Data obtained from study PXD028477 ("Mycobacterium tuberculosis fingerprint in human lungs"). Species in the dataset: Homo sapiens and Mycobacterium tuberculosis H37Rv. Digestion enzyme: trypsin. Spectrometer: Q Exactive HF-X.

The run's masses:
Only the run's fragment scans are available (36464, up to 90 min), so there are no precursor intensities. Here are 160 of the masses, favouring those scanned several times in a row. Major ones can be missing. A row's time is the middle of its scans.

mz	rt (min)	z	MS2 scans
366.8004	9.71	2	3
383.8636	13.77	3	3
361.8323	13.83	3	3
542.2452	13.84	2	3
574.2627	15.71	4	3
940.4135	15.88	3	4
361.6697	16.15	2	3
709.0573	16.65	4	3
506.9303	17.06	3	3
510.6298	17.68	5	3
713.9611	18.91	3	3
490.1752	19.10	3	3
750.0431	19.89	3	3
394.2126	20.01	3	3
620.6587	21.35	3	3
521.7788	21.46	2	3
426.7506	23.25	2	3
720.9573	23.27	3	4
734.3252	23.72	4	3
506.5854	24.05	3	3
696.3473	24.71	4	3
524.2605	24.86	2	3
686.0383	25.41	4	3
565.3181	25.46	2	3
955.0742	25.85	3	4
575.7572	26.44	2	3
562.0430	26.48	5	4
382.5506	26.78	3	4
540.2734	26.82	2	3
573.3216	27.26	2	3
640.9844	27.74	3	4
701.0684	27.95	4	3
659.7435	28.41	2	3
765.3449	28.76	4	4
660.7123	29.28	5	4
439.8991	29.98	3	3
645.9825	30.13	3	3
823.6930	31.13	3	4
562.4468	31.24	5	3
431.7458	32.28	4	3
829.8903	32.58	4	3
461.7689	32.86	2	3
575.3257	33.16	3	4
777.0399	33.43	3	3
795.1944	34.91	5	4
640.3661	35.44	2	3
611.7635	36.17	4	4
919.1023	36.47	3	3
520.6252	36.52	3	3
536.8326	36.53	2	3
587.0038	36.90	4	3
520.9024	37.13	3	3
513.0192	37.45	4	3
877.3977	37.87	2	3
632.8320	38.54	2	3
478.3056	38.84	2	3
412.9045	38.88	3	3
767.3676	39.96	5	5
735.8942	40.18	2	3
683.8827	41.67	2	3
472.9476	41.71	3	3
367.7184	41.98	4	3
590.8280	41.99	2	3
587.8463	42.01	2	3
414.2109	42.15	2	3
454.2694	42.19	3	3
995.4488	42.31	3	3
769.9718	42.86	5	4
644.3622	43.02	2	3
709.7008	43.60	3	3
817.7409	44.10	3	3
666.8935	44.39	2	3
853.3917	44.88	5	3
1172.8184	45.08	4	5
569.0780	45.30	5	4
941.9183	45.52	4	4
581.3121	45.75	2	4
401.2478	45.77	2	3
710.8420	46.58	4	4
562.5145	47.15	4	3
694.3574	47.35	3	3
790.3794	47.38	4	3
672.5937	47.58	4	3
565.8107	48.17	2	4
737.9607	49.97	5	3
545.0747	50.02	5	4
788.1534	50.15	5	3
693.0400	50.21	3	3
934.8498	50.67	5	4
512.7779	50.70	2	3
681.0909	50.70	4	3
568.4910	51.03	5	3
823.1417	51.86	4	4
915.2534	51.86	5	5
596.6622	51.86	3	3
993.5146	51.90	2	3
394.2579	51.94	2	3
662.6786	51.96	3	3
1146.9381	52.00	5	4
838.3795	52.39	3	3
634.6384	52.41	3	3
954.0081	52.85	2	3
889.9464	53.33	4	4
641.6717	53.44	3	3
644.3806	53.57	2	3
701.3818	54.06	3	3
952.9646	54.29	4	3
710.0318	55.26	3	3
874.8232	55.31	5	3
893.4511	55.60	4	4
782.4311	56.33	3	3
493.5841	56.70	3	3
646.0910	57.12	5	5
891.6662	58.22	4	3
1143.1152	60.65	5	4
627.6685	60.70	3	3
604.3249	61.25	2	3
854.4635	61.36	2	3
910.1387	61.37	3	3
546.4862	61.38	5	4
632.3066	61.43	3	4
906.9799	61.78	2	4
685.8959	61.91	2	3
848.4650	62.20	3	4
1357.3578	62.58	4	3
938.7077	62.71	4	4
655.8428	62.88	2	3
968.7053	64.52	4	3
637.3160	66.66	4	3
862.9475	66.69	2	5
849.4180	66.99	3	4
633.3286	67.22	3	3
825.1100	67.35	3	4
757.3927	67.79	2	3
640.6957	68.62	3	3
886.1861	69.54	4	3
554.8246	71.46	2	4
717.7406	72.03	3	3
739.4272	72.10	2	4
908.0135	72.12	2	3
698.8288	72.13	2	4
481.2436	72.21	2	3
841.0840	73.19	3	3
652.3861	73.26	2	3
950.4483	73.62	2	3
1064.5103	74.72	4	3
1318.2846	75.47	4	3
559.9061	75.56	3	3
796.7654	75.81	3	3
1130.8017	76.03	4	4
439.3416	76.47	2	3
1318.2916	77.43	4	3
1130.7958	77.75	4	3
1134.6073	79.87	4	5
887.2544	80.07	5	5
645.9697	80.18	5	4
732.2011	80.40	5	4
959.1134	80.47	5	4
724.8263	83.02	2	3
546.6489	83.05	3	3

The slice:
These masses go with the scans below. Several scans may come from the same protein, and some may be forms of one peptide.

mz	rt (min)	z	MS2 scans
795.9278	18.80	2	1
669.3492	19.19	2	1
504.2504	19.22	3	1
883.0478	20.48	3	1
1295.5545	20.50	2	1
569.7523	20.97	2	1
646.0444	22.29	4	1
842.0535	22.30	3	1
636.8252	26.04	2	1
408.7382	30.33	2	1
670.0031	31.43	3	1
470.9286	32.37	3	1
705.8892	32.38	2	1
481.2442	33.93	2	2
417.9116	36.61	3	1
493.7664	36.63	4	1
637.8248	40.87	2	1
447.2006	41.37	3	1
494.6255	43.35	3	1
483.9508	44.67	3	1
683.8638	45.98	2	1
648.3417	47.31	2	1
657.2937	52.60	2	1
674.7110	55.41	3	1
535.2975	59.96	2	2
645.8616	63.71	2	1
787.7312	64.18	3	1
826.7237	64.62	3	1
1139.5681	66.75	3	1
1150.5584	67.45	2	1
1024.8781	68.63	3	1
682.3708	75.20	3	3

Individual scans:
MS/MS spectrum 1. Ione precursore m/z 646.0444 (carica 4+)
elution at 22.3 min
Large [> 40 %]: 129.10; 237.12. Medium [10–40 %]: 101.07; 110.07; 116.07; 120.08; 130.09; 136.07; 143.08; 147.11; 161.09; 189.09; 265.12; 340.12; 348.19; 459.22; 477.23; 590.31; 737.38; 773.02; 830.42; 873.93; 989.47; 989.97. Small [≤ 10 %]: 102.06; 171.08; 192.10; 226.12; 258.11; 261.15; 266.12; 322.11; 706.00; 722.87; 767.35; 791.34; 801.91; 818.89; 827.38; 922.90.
Fragment matches:
102.06  immonium E
110.07  immonium H
120.08  immonium F
129.10  y1-H2O
130.09  y1-NH3
136.07  immonium Y
147.11  y1
237.12  a2
261.15  y2
265.12  b2
322.11  int. SDH-H2O
340.12  int. SDH
348.19  y3
459.22  y4-H2O
477.23  y4
590.31  y5
737.38  y6
773.02  y19+++
827.38  y20+++
922.90  b15++
989.47  y16++
989.97  y16++ isotope
Peptide matches:
* TYSDHPEK[Carbamidomethyl]VNKDDEEFIESNK	15%
* TYSDHPEKVNK[Carbamidomethyl]DDEEFIESNK	15%
Too few site-determining ions to place the modification firmly.

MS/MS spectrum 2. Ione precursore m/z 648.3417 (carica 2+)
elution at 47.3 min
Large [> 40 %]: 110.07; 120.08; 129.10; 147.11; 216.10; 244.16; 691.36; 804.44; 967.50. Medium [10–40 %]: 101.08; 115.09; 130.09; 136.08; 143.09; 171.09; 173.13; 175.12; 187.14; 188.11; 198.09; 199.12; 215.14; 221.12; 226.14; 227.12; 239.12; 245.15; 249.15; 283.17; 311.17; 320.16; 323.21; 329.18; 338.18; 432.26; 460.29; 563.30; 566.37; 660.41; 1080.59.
Fragment matches:
136.08  immonium Y
175.12  y1
188.11  a2
198.09  b2-H2O
216.10  b2
311.17  b3-H2O
329.18  b3
432.26  y4
563.30  y5
691.36  y6
804.44  y7
967.50  y8
1080.59  y9
Peptide matches:
* NTLYLQMGSLR	99%

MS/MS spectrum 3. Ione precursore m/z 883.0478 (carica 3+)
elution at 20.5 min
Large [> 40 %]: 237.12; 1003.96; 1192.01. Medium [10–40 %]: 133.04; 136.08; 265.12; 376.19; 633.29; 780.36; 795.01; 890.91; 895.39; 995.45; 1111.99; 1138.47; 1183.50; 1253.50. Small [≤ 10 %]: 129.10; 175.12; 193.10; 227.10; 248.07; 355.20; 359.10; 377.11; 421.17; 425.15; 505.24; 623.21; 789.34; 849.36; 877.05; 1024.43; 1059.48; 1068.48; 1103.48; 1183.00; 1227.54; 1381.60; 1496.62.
Fragment matches:
133.04  immonium C(cam)
136.08  immonium Y
175.12  y1
227.10  int. EP
237.12  a2
248.07  int. C[Carbamidomethyl]S
265.12  b2
359.10  int. C[Carbamidomethyl]SE-H2O
376.19  y3
377.11  int. C[Carbamidomethyl]SE
425.15  b3
505.24  y4
623.21  b5-H2O
633.29  y5
780.36  y6
789.34  y13-H2O++
795.01  y19+++
849.36  y20+++
877.05  precursor-H2O+++
890.91  y14++
895.39  y7
995.45  y16-NH3++
1003.96  y16++
1024.43  y8
1059.48  y17-H2O++
1068.48  y17++
1103.48  y18-NH3++
1111.99  y18++
1138.47  y9
1183.00  y19-H2O++
1183.50  y19-NH3++
1192.01  y19++
1253.50  y10
1381.60  y11
1496.62  y12
Peptide matches:
* TYC[Carbamidomethyl]SEPEK[Carbamidomethyl]VDKDNEDFQESNR	70%

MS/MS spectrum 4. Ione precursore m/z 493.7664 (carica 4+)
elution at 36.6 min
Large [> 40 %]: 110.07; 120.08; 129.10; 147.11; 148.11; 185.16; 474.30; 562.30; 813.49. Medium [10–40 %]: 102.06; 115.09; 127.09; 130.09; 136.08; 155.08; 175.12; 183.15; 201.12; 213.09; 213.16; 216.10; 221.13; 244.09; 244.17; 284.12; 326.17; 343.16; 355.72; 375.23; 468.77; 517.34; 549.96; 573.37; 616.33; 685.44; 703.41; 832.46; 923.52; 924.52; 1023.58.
Fragment matches:
102.06  immonium E
110.07  immonium H
175.12  y1
355.72  y6++
375.23  y3
468.77  y8++
474.30  y4
549.96  y14+++
573.37  y5
616.33  y11++
Peptide matches:
* NPLVW[Dioxidation]VHASPEHVVVTR	55%

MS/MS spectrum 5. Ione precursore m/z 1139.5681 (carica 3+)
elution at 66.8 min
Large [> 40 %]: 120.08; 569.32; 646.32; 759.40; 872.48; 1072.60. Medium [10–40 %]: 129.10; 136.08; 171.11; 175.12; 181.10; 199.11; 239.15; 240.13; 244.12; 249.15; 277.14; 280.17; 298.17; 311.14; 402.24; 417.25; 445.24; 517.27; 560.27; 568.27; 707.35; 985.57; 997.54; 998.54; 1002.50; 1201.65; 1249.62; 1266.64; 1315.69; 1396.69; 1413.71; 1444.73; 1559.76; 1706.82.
Fragment matches:
120.08  b2-H2O++
136.08  immonium Y
175.12  y1
239.15  b2-H2O
240.13  b2-NH3
280.17  int. PTV-H2O
298.17  int. PTV
311.14  int. FY
402.24  y3
517.27  y4
560.27  int. PTVFD
568.27  b5-H2O
646.32  y5
707.35  b11++
759.40  y6
872.48  y7
985.57  y8
1002.50  y17++
1072.60  y9
1201.65  y10
1249.62  b10-NH3
1266.64  b10
1315.69  y11
1396.69  b11-NH3
1413.71  b11
1444.73  y12
1559.76  y13
1706.82  y14
Peptide matches:
* QKDVDKEFYLFPTVFDENESLLLEDNIR	99%

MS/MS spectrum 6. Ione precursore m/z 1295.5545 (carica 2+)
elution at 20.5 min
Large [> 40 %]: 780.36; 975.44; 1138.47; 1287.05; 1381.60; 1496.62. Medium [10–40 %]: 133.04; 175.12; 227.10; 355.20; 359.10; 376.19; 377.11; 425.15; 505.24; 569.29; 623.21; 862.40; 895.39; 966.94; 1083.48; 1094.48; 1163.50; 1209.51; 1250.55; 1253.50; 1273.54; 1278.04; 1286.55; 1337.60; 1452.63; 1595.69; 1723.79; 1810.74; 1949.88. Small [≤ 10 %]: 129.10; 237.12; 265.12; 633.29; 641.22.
Fragment matches:
133.04  immonium C(cam)
175.12  y1
227.10  int. EP
237.12  a2
265.12  b2
355.20  int. PEK
359.10  int. C[Carbamidomethyl]SE-H2O
376.19  y3
377.11  int. C[Carbamidomethyl]SE
425.15  b3
505.24  y4
569.29  int. PEKVD
623.21  b5-H2O
633.29  y5
641.22  b5
780.36  y6
862.40  y14++
895.39  y7
966.94  y16-NH3++
975.44  y16++
1083.48  y18++
1094.48  b9
1138.47  y9
1163.50  y19++
1209.51  b10
1253.50  y10
1286.55  precursor-H2O++
1287.05  precursor-NH3++
1337.60  b11
1381.60  y11
1452.63  b12
1496.62  y12
1595.69  y13
1723.79  y14
1810.74  b15
1949.88  y16
Peptide matches:
* TYC[Carbamidomethyl]SEPEKVDKDNEDFQESNR	99%

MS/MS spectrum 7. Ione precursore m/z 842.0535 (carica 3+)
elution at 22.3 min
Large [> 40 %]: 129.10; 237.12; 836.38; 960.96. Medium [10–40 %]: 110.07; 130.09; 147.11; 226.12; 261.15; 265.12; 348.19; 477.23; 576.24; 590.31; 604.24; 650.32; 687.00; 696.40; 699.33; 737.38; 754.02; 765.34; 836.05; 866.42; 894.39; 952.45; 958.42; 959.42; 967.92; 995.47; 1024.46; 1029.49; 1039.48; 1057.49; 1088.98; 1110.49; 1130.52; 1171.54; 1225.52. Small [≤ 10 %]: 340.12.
Fragment matches:
110.07  immonium H
129.10  y1-H2O
130.09  y1-NH3
147.11  y1
237.12  a2
261.15  y2
265.12  b2
340.12  int. SDH
348.19  y3
477.23  y4
576.24  a5
590.31  y5
604.24  b5
650.32  b11++
696.40  int. PEKVNK
699.33  b12-NH3++
737.38  y6
754.02  y19+++
765.34  b13++
836.05  precursor-H2O+++
836.38  precursor-NH3+++
866.42  y7
894.39  b15++
952.45  y16-NH3++
958.42  b8
959.42  b8 isotope
960.96  y16++
967.92  b16++
995.47  y8
1024.46  b17++
1029.49  y17++
1039.48  b9-H2O
1057.49  b9
1088.98  b18++
1110.49  y9
1130.52  y19++
1171.54  b10
1225.52  y10
Peptide matches:
* TYSDHPEKVNKDDEEFIESNK	99%

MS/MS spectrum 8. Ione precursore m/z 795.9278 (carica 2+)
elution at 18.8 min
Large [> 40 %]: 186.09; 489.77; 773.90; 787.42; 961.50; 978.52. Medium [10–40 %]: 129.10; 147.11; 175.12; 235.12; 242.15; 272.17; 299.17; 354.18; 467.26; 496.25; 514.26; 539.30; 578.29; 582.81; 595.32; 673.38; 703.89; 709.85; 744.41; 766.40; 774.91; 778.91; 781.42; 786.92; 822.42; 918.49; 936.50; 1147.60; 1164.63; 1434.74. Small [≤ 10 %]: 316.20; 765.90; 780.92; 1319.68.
Fragment matches:
175.12  y1
186.09  b2
235.12  int. PH
242.15  int. LQ
272.17  y2
299.17  b3
489.77  y9++
496.25  b5-H2O
514.26  b5
539.30  y10++
582.81  y11++
595.32  b6-H2O
673.38  y6
744.41  y7
786.92  precursor-H2O++
787.42  precursor-NH3++
961.50  y9-NH3
978.52  y9
1147.60  y11-NH3
1164.63  y11
1319.68  b13
Peptide matches:
* ANLQSVPHASASRPR	99%

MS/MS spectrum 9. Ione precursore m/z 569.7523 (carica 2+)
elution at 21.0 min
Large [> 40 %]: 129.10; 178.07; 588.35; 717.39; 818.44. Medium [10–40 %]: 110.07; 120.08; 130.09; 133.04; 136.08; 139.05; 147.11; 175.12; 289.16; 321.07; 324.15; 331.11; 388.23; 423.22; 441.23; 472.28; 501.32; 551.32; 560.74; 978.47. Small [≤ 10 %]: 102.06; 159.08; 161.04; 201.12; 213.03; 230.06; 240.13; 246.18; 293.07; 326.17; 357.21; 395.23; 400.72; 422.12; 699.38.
Fragment matches:
102.06  immonium E
133.04  a1
175.12  y1
201.12  int. SL
289.16  y2
293.07  a2
321.07  b2
388.23  y3
400.72  y7-H2O++
422.12  b3
501.32  y4
560.74  precursor-H2O++
588.35  y5
699.38  y6-H2O
717.39  y6
818.44  y7
978.47  y8
Peptide matches:
* C[Carbamidomethyl]C[Carbamidomethyl]TESLVNR	99%

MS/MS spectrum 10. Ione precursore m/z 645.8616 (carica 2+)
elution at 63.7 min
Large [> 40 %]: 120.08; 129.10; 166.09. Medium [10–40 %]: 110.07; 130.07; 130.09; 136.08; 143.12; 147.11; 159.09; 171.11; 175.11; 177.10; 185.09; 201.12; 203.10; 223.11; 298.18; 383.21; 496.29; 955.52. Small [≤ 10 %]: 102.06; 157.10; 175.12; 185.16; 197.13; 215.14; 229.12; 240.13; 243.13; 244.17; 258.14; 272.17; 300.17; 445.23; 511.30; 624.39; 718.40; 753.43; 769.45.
Fragment matches:
102.06  immonium E
120.08  immonium F
143.12  int. LG-CO
159.09  immonium W
166.09  y1
171.11  int. LG
175.11  a2
185.09  b2-H2O
197.13  int. PV
203.10  b2
215.14  int. TI
223.11  y2
240.13  int. EK-H2O
243.13  int. IE
258.14  int. EK
272.17  int. WL-CO
298.18  b3-H2O
300.17  int. WL
383.21  int. PVW
445.23  b4
496.29  int. PVWL
511.30  int. KPVW
718.40  y6
769.45  b7
955.52  b8
Peptide matches:
* TTIEKPVWLGF	99%

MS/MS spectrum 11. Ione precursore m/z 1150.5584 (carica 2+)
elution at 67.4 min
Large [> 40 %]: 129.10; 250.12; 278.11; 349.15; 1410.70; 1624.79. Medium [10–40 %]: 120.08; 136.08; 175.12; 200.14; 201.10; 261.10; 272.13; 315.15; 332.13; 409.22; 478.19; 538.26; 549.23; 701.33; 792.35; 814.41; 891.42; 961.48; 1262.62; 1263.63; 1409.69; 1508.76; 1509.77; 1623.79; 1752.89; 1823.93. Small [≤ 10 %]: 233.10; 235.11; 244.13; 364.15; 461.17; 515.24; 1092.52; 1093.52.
Fragment matches:
120.08  immonium F
136.08  immonium Y
175.12  y1
235.11  int. YA
244.13  int. KD
250.12  a2
272.13  int. AEA
278.11  b2
332.13  b3-NH3
349.15  b3
364.15  int. YAE
409.22  y3
461.17  b4-NH3
478.19  b4
538.26  y4
549.23  b5
701.33  y5
792.35  b7
814.41  y6
891.42  b8
961.48  y7
1092.52  y8
1093.52  y8 isotope
1262.62  y10
1409.69  y11
1508.76  y12
1623.79  y13
Peptide matches:
* NYAEAKDVFLGMFLYEYAR	99%

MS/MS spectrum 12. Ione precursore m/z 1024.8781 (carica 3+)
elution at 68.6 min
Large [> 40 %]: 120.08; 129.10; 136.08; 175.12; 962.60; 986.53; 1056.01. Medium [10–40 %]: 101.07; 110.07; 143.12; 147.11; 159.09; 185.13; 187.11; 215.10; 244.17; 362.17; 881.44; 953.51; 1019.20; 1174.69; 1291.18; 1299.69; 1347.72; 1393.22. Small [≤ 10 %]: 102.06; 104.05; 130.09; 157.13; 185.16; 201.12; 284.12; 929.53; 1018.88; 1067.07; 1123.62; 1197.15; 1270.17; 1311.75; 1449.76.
Fragment matches:
102.06  immonium E
104.05  immonium M
110.07  immonium H
120.08  immonium F
136.08  immonium Y
175.12  y1
187.11  a2
215.10  b2
362.17  b3
881.44  b14++
929.53  y15++
953.51  y23+++
962.60  y8
986.53  y24+++
1018.88  precursor-H2O+++
1019.20  precursor-NH3+++
1056.01  b17++
1067.07  y17-NH3++
1123.62  y18-NH3++
1174.69  y10
1197.15  y19-NH3++
1291.18  y21-NH3++
1299.69  y21++
1311.75  y11
1347.72  y22-NH3++
1393.22  b23++
1449.76  b24++
Peptide matches:
* DVFLGMFLYEYARRHPDYSVVLLLR	90%

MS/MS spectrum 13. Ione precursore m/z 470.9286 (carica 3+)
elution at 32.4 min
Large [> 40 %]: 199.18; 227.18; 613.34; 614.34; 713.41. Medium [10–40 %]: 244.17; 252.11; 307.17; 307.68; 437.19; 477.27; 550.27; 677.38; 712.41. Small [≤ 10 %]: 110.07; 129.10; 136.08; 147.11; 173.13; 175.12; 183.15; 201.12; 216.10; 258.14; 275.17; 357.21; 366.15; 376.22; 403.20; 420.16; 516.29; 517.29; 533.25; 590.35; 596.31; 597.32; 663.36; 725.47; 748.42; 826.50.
Fragment matches:
110.07  immonium H
129.10  y1-H2O
147.11  y1
252.11  b2
258.14  y2-NH3
275.17  y2
366.15  b3
376.22  y3
420.16  b4-NH3
437.19  b4
477.27  y4
533.25  b5-NH3
550.27  b5
590.35  y5
663.36  b6
677.38  y6
748.42  y7
Peptide matches:
* NHNALLASLTTQK	99%

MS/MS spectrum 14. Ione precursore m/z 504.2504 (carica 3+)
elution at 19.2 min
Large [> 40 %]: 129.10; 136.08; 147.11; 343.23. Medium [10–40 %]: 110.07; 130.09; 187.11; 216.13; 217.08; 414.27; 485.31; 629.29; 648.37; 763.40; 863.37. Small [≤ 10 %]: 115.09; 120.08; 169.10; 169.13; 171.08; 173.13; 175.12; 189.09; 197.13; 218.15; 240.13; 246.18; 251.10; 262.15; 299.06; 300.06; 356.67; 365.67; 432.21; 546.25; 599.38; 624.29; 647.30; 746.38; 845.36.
Fragment matches:
129.10  y1-H2O
130.09  y1-NH3
136.08  immonium Y
147.11  y1
169.10  int. AP
169.13  int. PV-CO
189.09  int. TD-CO
197.13  int. PV
216.13  b2
217.08  int. TD
240.13  int. AAP
246.18  y2
343.23  y3
365.67  b8-H2O++
414.27  y4
432.21  b4
485.31  y5
546.25  b6
629.29  b7-H2O
647.30  b7
648.37  y6
763.40  y7
845.36  b9-H2O
863.37  b9
Peptide matches:
* SKTDGGTTDYAAPVK	99%

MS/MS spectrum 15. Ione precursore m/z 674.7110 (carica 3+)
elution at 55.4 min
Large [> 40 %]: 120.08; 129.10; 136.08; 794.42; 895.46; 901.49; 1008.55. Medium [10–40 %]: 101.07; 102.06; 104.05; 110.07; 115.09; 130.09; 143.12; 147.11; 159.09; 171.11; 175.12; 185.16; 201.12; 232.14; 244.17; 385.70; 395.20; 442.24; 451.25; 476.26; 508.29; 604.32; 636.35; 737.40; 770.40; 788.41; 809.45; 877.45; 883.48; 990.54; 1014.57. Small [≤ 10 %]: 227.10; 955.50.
Fragment matches:
101.07  immonium Q
110.07  immonium H
136.08  immonium Y
143.12  int. LG-CO
171.11  int. LG
175.12  y1
201.12  int. SL
232.14  y2
385.70  b9-H2O++
395.20  y3
442.24  b10-H2O++
451.25  b10++
476.26  b5
508.29  y4
604.32  b7
636.35  y5
737.40  y6
770.40  b9-H2O
788.41  b9
794.42  y7
877.45  y8-H2O
883.48  b10-H2O
895.46  y8
901.49  b10
990.54  y9-H2O
1008.55  y9
1014.57  b11
Peptide matches:
* GPHALGAPSLLLTGTQLYGR	99%

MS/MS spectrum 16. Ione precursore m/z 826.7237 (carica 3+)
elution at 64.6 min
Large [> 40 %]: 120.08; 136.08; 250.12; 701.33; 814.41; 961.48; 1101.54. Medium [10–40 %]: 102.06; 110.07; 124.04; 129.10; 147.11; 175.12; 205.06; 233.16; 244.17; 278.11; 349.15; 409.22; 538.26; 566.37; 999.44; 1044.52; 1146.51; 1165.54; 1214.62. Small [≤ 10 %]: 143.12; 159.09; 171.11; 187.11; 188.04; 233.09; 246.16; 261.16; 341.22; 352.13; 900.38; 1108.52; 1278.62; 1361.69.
Against scan 11, this peptide measures about 178.05 Da heavier. The peaks in common include that scan's b2, b3, y1, y3, y4, y5, y6 and y7.
Fragment matches:
102.06  immonium E
120.08  immonium F
136.08  immonium Y
143.12  int. LG-CO
171.11  int. LG
175.12  y1
205.06  int. GM[Oxidation]
233.16  int. FL-CO
246.16  y2
250.12  a2
261.16  int. FL
278.11  b2
349.15  b3
352.13  int. GM[Oxidation]F
409.22  y3
538.26  y4
701.33  y5
814.41  y6
961.48  y7
1044.52  y8-CH4SO
1101.54  y9-CH4SO
1108.52  y8
1165.54  y9
1214.62  y10-CH4SO
1278.62  y10
1361.69  y11-CH4SO
Peptide matches:
* NYAEAK[Hex]DVFLGM[Oxidation]FLYEYAR	90%

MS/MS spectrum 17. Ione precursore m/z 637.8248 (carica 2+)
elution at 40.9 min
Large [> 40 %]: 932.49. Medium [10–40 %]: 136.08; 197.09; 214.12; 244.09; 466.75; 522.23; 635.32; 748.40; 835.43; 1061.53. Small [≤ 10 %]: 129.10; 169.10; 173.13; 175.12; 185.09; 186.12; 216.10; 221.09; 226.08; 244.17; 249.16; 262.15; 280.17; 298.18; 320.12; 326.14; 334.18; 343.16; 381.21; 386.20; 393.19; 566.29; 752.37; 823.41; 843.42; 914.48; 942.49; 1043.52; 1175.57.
Fragment matches:
175.12  y1
185.09  int. PS
186.12  a2
197.09  b2-NH3
214.12  b2
216.10  int. NE-CO
226.08  int. NE-H2O
244.09  int. NE
262.15  y2
280.17  int. PSI-H2O
298.18  int. PSI
326.14  b3-NH3
343.16  b3
393.19  y3
466.75  y8++
522.23  y4
635.32  y5
748.40  y6
835.43  y7
914.48  y8-H2O
932.49  y8
1043.52  y9-H2O
1061.53  y9
1175.57  y10
Peptide matches:
* VNEPSILEMSR	99%

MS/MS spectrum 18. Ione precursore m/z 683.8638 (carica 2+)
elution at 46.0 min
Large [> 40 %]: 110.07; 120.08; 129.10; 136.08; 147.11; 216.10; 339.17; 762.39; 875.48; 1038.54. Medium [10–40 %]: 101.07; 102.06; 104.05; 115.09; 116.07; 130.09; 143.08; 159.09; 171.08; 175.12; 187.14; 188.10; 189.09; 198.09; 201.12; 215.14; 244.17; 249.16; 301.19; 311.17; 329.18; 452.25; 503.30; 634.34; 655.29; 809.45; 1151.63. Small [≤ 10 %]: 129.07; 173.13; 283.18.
Relative to scan 2, the neutral mass is about 71.04 Da heavier. The peaks in common include that scan's b2 and b3. Moved by the same mass: scan 2's y4 to 503.30 (y5 here), y5 to 634.34 (y6 here), y6 to 762.39 (y7 here), y7 to 875.48 (y8 here), y8 to 1038.54 (y9 here).
Fragment matches:
101.07  immonium Q
104.05  immonium M
136.08  immonium Y
188.10  a2
198.09  b2-H2O
216.10  b2
301.19  a3
311.17  b3-H2O
329.18  b3
503.30  y5
634.34  y6
762.39  y7
875.48  y8
1038.54  y9
1151.63  y10
Peptide matches:
* NTLYLQMGSLRA	99%

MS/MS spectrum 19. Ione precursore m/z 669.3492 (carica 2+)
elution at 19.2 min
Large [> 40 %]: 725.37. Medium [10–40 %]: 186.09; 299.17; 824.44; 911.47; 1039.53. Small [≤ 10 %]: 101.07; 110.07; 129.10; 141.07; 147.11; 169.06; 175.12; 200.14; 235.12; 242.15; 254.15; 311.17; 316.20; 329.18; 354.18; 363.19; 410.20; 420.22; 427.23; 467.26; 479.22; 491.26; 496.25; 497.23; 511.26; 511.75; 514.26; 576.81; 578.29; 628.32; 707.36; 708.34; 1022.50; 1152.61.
Relative to scan 8, this peptide measures about 253.16 Da lighter. The peaks in common include scan 8's b2, b3, b5 and y1. Moved by the same mass, divided by the ion's charge: scan 8's y6 to 420.22 (y4 here), y7 to 491.26 (y5 here), y9 to 725.37 (y7 here), y9++ to 363.19 (y7++ here), y11 to 911.47 (y9 here).
Fragment matches:
101.07  immonium Q
110.07  immonium H
169.06  b2-NH3
175.12  y1
186.09  b2
235.12  int. PH
242.15  int. LQ
299.17  b3
311.17  int. LQS-H2O
329.18  int. LQS
363.19  y7++
410.20  b4-NH3
420.22  y4
427.23  b4
491.26  y5
496.25  b5-H2O
497.23  b5-NH3
511.26  y10-H2O++
511.75  y10-NH3++
514.26  b5
576.81  y11++
628.32  y6
707.36  y7-H2O
708.34  y7-NH3
725.37  y7
824.44  y8
911.47  y9
1022.50  y10-NH3
1039.53  y10
1152.61  y11
Peptide matches:
* ANLQSVPHASASR	99%

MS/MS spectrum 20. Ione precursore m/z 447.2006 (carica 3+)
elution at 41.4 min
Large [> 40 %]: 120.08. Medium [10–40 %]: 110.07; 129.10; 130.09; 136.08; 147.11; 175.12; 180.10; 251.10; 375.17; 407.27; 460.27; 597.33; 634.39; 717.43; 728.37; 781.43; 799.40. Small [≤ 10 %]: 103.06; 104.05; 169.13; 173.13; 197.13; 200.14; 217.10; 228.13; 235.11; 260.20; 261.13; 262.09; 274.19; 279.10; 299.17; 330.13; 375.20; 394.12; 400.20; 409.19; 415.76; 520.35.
Fragment matches:
104.05  immonium M
110.07  immonium H
120.08  immonium F
136.08  immonium Y
175.12  y1
235.11  a2
251.10  int. DY-CO
274.19  y2
279.10  int. DY
299.17  y4++
394.12  int. DDY
400.20  y6++
460.27  y3
597.33  y4
728.37  y5
799.40  y6
Peptide matches:
* FDDYAMHWVR	99%

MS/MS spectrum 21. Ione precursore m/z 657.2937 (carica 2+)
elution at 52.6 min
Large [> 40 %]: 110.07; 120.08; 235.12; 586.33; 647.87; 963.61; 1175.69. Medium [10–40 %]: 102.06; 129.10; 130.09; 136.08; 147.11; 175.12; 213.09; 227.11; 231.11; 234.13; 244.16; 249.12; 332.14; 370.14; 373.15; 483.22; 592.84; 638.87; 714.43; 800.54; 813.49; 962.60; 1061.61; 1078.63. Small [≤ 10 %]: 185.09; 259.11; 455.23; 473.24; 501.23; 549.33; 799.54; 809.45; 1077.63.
Fragment matches:
102.06  a1
110.07  immonium H
120.08  immonium F
227.11  y2
249.12  a2
259.11  b2-H2O
373.15  b3-H2O
Peptide matches:
* EFNAETFTFHA	50%

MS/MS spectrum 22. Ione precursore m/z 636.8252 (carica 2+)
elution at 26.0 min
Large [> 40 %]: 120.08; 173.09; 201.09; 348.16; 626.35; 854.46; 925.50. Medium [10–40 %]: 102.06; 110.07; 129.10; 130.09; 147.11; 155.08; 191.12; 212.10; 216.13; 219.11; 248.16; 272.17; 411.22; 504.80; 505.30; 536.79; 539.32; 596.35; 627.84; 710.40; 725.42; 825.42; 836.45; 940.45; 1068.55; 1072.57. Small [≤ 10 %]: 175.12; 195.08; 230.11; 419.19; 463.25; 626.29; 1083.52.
Fragment matches: none made
Peptide matches: no peptide assigned

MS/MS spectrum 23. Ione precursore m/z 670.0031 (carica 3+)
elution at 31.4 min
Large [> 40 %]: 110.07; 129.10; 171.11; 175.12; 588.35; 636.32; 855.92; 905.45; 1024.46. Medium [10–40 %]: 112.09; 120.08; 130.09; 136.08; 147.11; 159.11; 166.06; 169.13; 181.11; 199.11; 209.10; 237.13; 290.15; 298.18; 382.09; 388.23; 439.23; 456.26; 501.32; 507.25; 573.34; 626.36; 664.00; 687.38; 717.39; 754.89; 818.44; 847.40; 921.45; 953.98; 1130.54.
Against scan 9, the neutral mass is about 869.50 Da heavier. Recurring here: that scan's y1, y3, y4, y5, y6 and y7.
Fragment matches:
112.09  immonium R-NH3
171.11  a2
175.12  y1
199.11  b2
298.18  b3
388.23  y3
501.32  y4
588.35  y5
636.32  y17+++
664.00  precursor-H2O+++
717.39  y6
754.89  y13++
818.44  y7
847.40  y15-NH3++
855.92  y15++
905.45  y16++
921.45  y8
953.98  y17++
1024.46  y9
Peptide matches:
* TPVSDRVTKCCTESLVNR	99%

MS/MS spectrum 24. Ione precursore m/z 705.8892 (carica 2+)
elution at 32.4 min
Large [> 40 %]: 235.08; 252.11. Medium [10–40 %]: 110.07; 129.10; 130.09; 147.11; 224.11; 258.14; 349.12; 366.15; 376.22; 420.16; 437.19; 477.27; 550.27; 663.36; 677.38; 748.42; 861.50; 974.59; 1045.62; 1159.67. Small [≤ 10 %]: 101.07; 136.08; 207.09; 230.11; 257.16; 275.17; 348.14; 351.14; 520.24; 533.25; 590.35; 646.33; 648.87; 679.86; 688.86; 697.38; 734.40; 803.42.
The same neutral mass as scan 13, in a different charge state and at about the same time. Recurring here: that scan's b6, y1, y2, y3, y4, y5, y6 and y7.
Fragment matches:
101.07  immonium Q
110.07  immonium H
129.10  y1-H2O
130.09  y1-NH3
147.11  y1
224.11  a2
230.11  int. TQ
235.08  b2-NH3
252.11  b2
257.16  y2-H2O
258.14  y2-NH3
275.17  y2
348.14  b3-H2O
349.12  b3-NH3
366.15  b3
376.22  y3
420.16  b4-NH3
437.19  b4
477.27  y4
533.25  b5-NH3
550.27  b5
590.35  y5
646.33  b6-NH3
648.87  y12++
663.36  b6
677.38  y6
697.38  precursor-NH3++
734.40  b7
748.42  y7
803.42  b8-H2O
861.50  y8
974.59  y9
1045.62  y10
1159.67  y11
Peptide matches:
* NHNALLASLTTQK	99%

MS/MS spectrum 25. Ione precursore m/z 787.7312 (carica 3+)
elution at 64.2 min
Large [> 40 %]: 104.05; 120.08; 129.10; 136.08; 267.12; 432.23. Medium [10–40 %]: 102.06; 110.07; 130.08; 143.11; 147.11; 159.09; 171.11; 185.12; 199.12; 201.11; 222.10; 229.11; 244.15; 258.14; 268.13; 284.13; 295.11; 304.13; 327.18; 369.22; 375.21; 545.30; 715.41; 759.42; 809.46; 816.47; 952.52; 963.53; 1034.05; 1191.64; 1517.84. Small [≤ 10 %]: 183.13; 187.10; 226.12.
Fragment matches:
102.06  immonium E
104.05  immonium M
120.08  immonium F
129.10  y1-H2O
136.08  immonium Y
147.11  y1
171.11  int. AV
267.12  a2
295.11  b2
375.21  y3
432.23  y4
715.41  y7
759.42  y14++
816.47  y8
952.52  y18++
963.53  y9
1034.05  y19++
1191.64  y11
1517.84  y14
Peptide matches:
* MYYSAVEPTKDIFTGLIGPMK	99%

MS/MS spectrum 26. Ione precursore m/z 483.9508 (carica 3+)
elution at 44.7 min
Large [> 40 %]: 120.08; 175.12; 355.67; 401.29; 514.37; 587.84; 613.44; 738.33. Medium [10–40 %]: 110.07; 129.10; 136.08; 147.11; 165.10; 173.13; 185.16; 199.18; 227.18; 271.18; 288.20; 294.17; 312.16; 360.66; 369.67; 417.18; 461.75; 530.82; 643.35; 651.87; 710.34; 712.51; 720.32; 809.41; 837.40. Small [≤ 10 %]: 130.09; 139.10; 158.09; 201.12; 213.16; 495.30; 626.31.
Fragment matches:
110.07  immonium H
136.08  immonium Y
158.09  y1-NH3
175.12  y1
185.16  int. VL-CO
199.18  int. LL-CO
213.16  int. VL
227.18  int. LL
271.18  y2-NH3
288.20  y2
294.17  b2
360.66  b6-H2O++
369.67  b6++
401.29  y3
514.37  y4
613.44  y5
710.34  a6
712.51  y6
720.32  b6-H2O
738.33  b6
809.41  a7
837.40  b7
Peptide matches:
* RHPD[Dehydrated]YSVVLLLR	55%
* RHPDYS[Dehydrated]VVLLLR	30%
Too few site-determining ions to place the modification firmly.

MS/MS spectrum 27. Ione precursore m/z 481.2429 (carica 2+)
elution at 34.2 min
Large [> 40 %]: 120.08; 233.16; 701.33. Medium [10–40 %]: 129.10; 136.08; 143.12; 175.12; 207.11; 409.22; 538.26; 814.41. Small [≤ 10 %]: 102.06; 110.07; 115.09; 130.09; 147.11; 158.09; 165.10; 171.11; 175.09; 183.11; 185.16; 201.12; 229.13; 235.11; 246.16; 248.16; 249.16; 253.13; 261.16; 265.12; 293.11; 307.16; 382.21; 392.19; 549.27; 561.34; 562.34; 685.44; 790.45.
Compared with scan 11, the neutral mass is about 1338.63 Da lighter. Recurring here: scan 11's y1, y3, y4, y5 and y6.
Fragment matches:
102.06  immonium E
120.08  immonium F
136.08  immonium Y
158.09  y1-NH3
175.12  y1
207.11  int. YA-CO
229.13  y2-NH3
233.16  a2
235.11  int. YA
246.16  y2
261.16  b2
265.12  int. YE-CO
293.11  int. YE
392.19  y3-NH3
409.22  y3
538.26  y4
701.33  y5
814.41  y6
Peptide matches:
* FLYEYAR	99%

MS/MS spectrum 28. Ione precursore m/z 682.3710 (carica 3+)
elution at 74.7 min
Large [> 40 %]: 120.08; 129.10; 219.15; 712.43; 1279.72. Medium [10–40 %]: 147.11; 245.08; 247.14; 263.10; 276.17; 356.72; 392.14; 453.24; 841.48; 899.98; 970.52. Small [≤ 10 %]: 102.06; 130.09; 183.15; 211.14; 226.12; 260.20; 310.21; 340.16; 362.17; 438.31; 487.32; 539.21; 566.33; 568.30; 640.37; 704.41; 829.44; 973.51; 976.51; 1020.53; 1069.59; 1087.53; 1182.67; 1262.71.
Fragment matches:
102.06  immonium E
120.08  immonium F
129.10  y1-H2O
130.09  y1-NH3
147.11  y1
183.15  int. PL-CO
211.14  int. PL
219.15  a2
226.12  int. PQ
245.08  int. DE
247.14  b2
260.20  y2
263.10  int. FD
276.17  int. FK
310.21  int. PLV
340.16  int. PQN
356.72  y6++
362.17  b3
392.14  int. FDE
438.31  int. KPLV
453.24  int. PQNL
487.32  y4
539.21  int. FDEF
566.33  int. PQNLI
568.30  int. PLVEE
640.37  y11++
704.41  y12++
712.43  y6
841.48  y7
899.98  y15++
970.52  y8
973.51  y16++
976.51  b8
1069.59  y9
1182.67  y10
1262.71  y11-NH3
1279.72  y11
Peptide matches:
* VFDEFKPLVEEPQNLIK	99%

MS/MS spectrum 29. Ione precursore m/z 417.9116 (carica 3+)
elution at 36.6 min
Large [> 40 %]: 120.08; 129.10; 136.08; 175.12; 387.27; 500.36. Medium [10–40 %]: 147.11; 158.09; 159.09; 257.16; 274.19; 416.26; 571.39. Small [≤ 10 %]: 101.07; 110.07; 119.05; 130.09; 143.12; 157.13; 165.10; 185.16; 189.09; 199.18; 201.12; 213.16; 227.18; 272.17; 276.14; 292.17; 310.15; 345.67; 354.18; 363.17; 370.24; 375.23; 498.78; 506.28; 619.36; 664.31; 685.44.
Fragment matches:
101.07  immonium Q
120.08  immonium F
136.08  immonium Y
158.09  y1-NH3
175.12  y1
185.16  int. LV-CO
199.18  int. LL-CO
213.16  int. LV
227.18  int. LL
257.16  y2-NH3
274.19  y2
276.14  int. FQ
292.17  b2
370.24  y3-NH3
387.27  y3
500.36  y4
571.39  y5
664.31  b5-NH3
685.44  y6
Peptide matches:
* YKFQNALLVR	98%

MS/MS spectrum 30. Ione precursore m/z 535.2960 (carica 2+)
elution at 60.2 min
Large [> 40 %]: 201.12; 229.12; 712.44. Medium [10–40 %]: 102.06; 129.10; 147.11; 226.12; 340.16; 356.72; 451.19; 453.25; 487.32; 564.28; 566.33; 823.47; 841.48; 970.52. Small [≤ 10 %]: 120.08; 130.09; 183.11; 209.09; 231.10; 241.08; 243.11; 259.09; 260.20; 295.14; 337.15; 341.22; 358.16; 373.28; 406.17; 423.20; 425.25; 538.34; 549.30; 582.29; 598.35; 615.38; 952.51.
Against scan 28, this peptide measures about 975.51 Da lighter. Shared peaks include that scan's y1, y2, y4, y6, y6++, y7 and y8.
Fragment matches:
102.06  immonium E
129.10  y1-H2O
130.09  y1-NH3
147.11  y1
201.12  a2
226.12  int. PQ
229.12  b2
231.10  int. EE-CO
241.08  int. EE-H2O
243.11  int. QN
259.09  int. EE
260.20  y2
340.16  int. PQN
341.22  int. NLI
356.72  y6++
358.16  b3
373.28  y3
453.25  int. PQNL
487.32  y4
566.33  int. PQNLI
598.35  y5-NH3
615.38  y5
712.44  y6
823.47  y7-H2O
841.48  y7
952.51  y8-H2O
970.52  y8
Peptide matches:
* VEEPQNLIK	99%

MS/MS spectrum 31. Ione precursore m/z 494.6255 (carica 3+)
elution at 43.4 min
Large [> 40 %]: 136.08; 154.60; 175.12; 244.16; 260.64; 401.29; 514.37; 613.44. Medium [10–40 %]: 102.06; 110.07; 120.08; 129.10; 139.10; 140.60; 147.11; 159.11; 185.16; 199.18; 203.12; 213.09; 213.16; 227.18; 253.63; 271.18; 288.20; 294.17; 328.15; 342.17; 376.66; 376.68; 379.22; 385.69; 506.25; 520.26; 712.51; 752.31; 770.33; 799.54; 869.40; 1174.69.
Against scan 12, this peptide measures about 1590.76 Da lighter. Shared peaks include scan 12's y1 and y10. Shifted by that mass, divided by the ion's charge: that scan's b17++ to 260.64 (b4++ here).
Fragment matches:
110.07  immonium H
136.08  immonium Y
154.60  b2++
175.12  y1
185.16  int. VL-CO
199.18  int. LL-CO
203.12  b3++
213.09  int. PD
213.16  int. VL
227.18  int. LL
260.64  b4++
271.18  y2-NH3
288.20  y2
342.17  b5++
376.68  b6-H2O++
385.69  b6++
401.29  y3
514.37  y4
520.26  b4
613.44  y5
712.51  y6
799.54  y7
1174.69  y10
Peptide matches:
* R[Methyl]HPDYSVVLLLR	70%
* RHPD[Methyl]YSVVLLLR	20%
Too few site-determining ions to place the modification firmly.

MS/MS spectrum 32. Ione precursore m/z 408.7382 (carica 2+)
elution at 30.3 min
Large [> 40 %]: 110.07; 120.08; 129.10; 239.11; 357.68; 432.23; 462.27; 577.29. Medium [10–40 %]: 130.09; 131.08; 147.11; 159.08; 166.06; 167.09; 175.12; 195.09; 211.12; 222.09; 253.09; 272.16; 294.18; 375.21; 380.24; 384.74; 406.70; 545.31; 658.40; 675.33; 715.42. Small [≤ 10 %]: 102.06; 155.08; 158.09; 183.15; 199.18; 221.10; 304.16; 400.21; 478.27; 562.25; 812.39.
Relative to scan 25, this peptide measures about 1544.71 Da lighter. Shared peaks include that scan's y1, y3, y4 and y7.
Fragment matches:
129.10  y1-H2O
130.09  y1-NH3
131.08  a2
147.11  y1
159.08  b2
272.16  b3
375.21  y3
432.23  y4
545.31  y5
658.40  y6
715.42  y7
Peptide matches:
* TGLIGPMK	99%

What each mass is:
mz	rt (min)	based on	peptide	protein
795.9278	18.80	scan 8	ANLQSVPHASASRPR	APOL1
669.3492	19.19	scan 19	ANLQSVPHASASR	APOL1
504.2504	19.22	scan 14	SKTDGGTTDYAAPVK	IGHV3-15
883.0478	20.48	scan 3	TYC[Carbamidomethyl]SEPEK[Carbamidomethyl]VDKDNEDFQESNR (uncertain)	CP, if the peptide is right
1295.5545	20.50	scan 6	TYC[Carbamidomethyl]SEPEKVDKDNEDFQESNR	CP
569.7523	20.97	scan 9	C[Carbamidomethyl]C[Carbamidomethyl]TESLVNR	ALB
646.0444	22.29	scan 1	TYSDHPEK[Carbamidomethyl]VNKDDEEFIESNK (only a guess)	CP, if the peptide is right
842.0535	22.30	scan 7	TYSDHPEKVNKDDEEFIESNK	CP
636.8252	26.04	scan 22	unknown	-
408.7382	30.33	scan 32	TGLIGPMK	CP
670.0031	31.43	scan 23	TPVSDRVTKCCTESLVNR	ALB
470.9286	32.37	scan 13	NHNALLASLTTQK	ATRN
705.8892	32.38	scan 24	NHNALLASLTTQK	ATRN
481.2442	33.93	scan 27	FLYEYAR	ALB
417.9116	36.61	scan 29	YKFQNALLVR	ALB
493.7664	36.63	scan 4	NPLVW[Dioxidation]VHASPEHVVVTR (uncertain)	ITIH4, if the peptide is right
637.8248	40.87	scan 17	VNEPSILEMSR	APOL1
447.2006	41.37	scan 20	FDDYAMHWVR	IGHV3-43D (or a close relative)
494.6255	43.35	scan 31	R[Methyl]HPDYSVVLLLR (site uncertain)	ALB
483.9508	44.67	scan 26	RHPD[Dehydrated]YSVVLLLR (site uncertain)	ALB
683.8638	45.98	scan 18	NTLYLQMGSLRA	IGHV3-64
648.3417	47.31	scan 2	NTLYLQMGSLR	IGHV3-64
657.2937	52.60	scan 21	EFNAETFTFHA (uncertain)	ALB, if the peptide is right
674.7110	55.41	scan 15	GPHALGAPSLLLTGTQLYGR	ITGA2B
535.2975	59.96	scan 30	VEEPQNLIK	ALB
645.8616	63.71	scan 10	TTIEKPVWLGF	CP
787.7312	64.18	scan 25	MYYSAVEPTKDIFTGLIGPMK	CP
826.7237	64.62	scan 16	NYAEAK[Hex]DVFLGM[Oxidation]FLYEYAR	ALB
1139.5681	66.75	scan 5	QKDVDKEFYLFPTVFDENESLLLEDNIR	CP
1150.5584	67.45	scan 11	NYAEAKDVFLGMFLYEYAR	ALB
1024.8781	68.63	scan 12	DVFLGMFLYEYARRHPDYSVVLLLR	ALB
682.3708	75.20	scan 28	VFDEFKPLVEEPQNLIK	ALB

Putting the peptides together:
- Scans 2 and 18: 2 peptides of Immunoglobulin heavy variable 3-64 (IGHV3-64, A0A075B6Q5). These scans cover residues 97-108 of its 118 residues.
- Scans 5, 6, 7, 10, 25 and 32: 6 peptides of Ceruloplasmin (CP, P00450). These scans cover residues 82-92, 238-258, 538-558, 571-598 and 937-957 of its 1065 residues. Scans 1 and 3 may belong here too.
- Scans 8, 17 and 19: 3 peptides of Apolipoprotein L1 (APOL1, O14791). These scans cover residues 291-305 and 321-331 of its 398 residues.
- Scans 9, 11, 12, 16, 23, 26, 27, 28, 29, 30 and 31: 9 peptides of Albumin (ALB, P02768). These scans cover residues 342-372, 397-413, 425-434 and 491-508 of its 609 residues. Scan 21 may belong here too.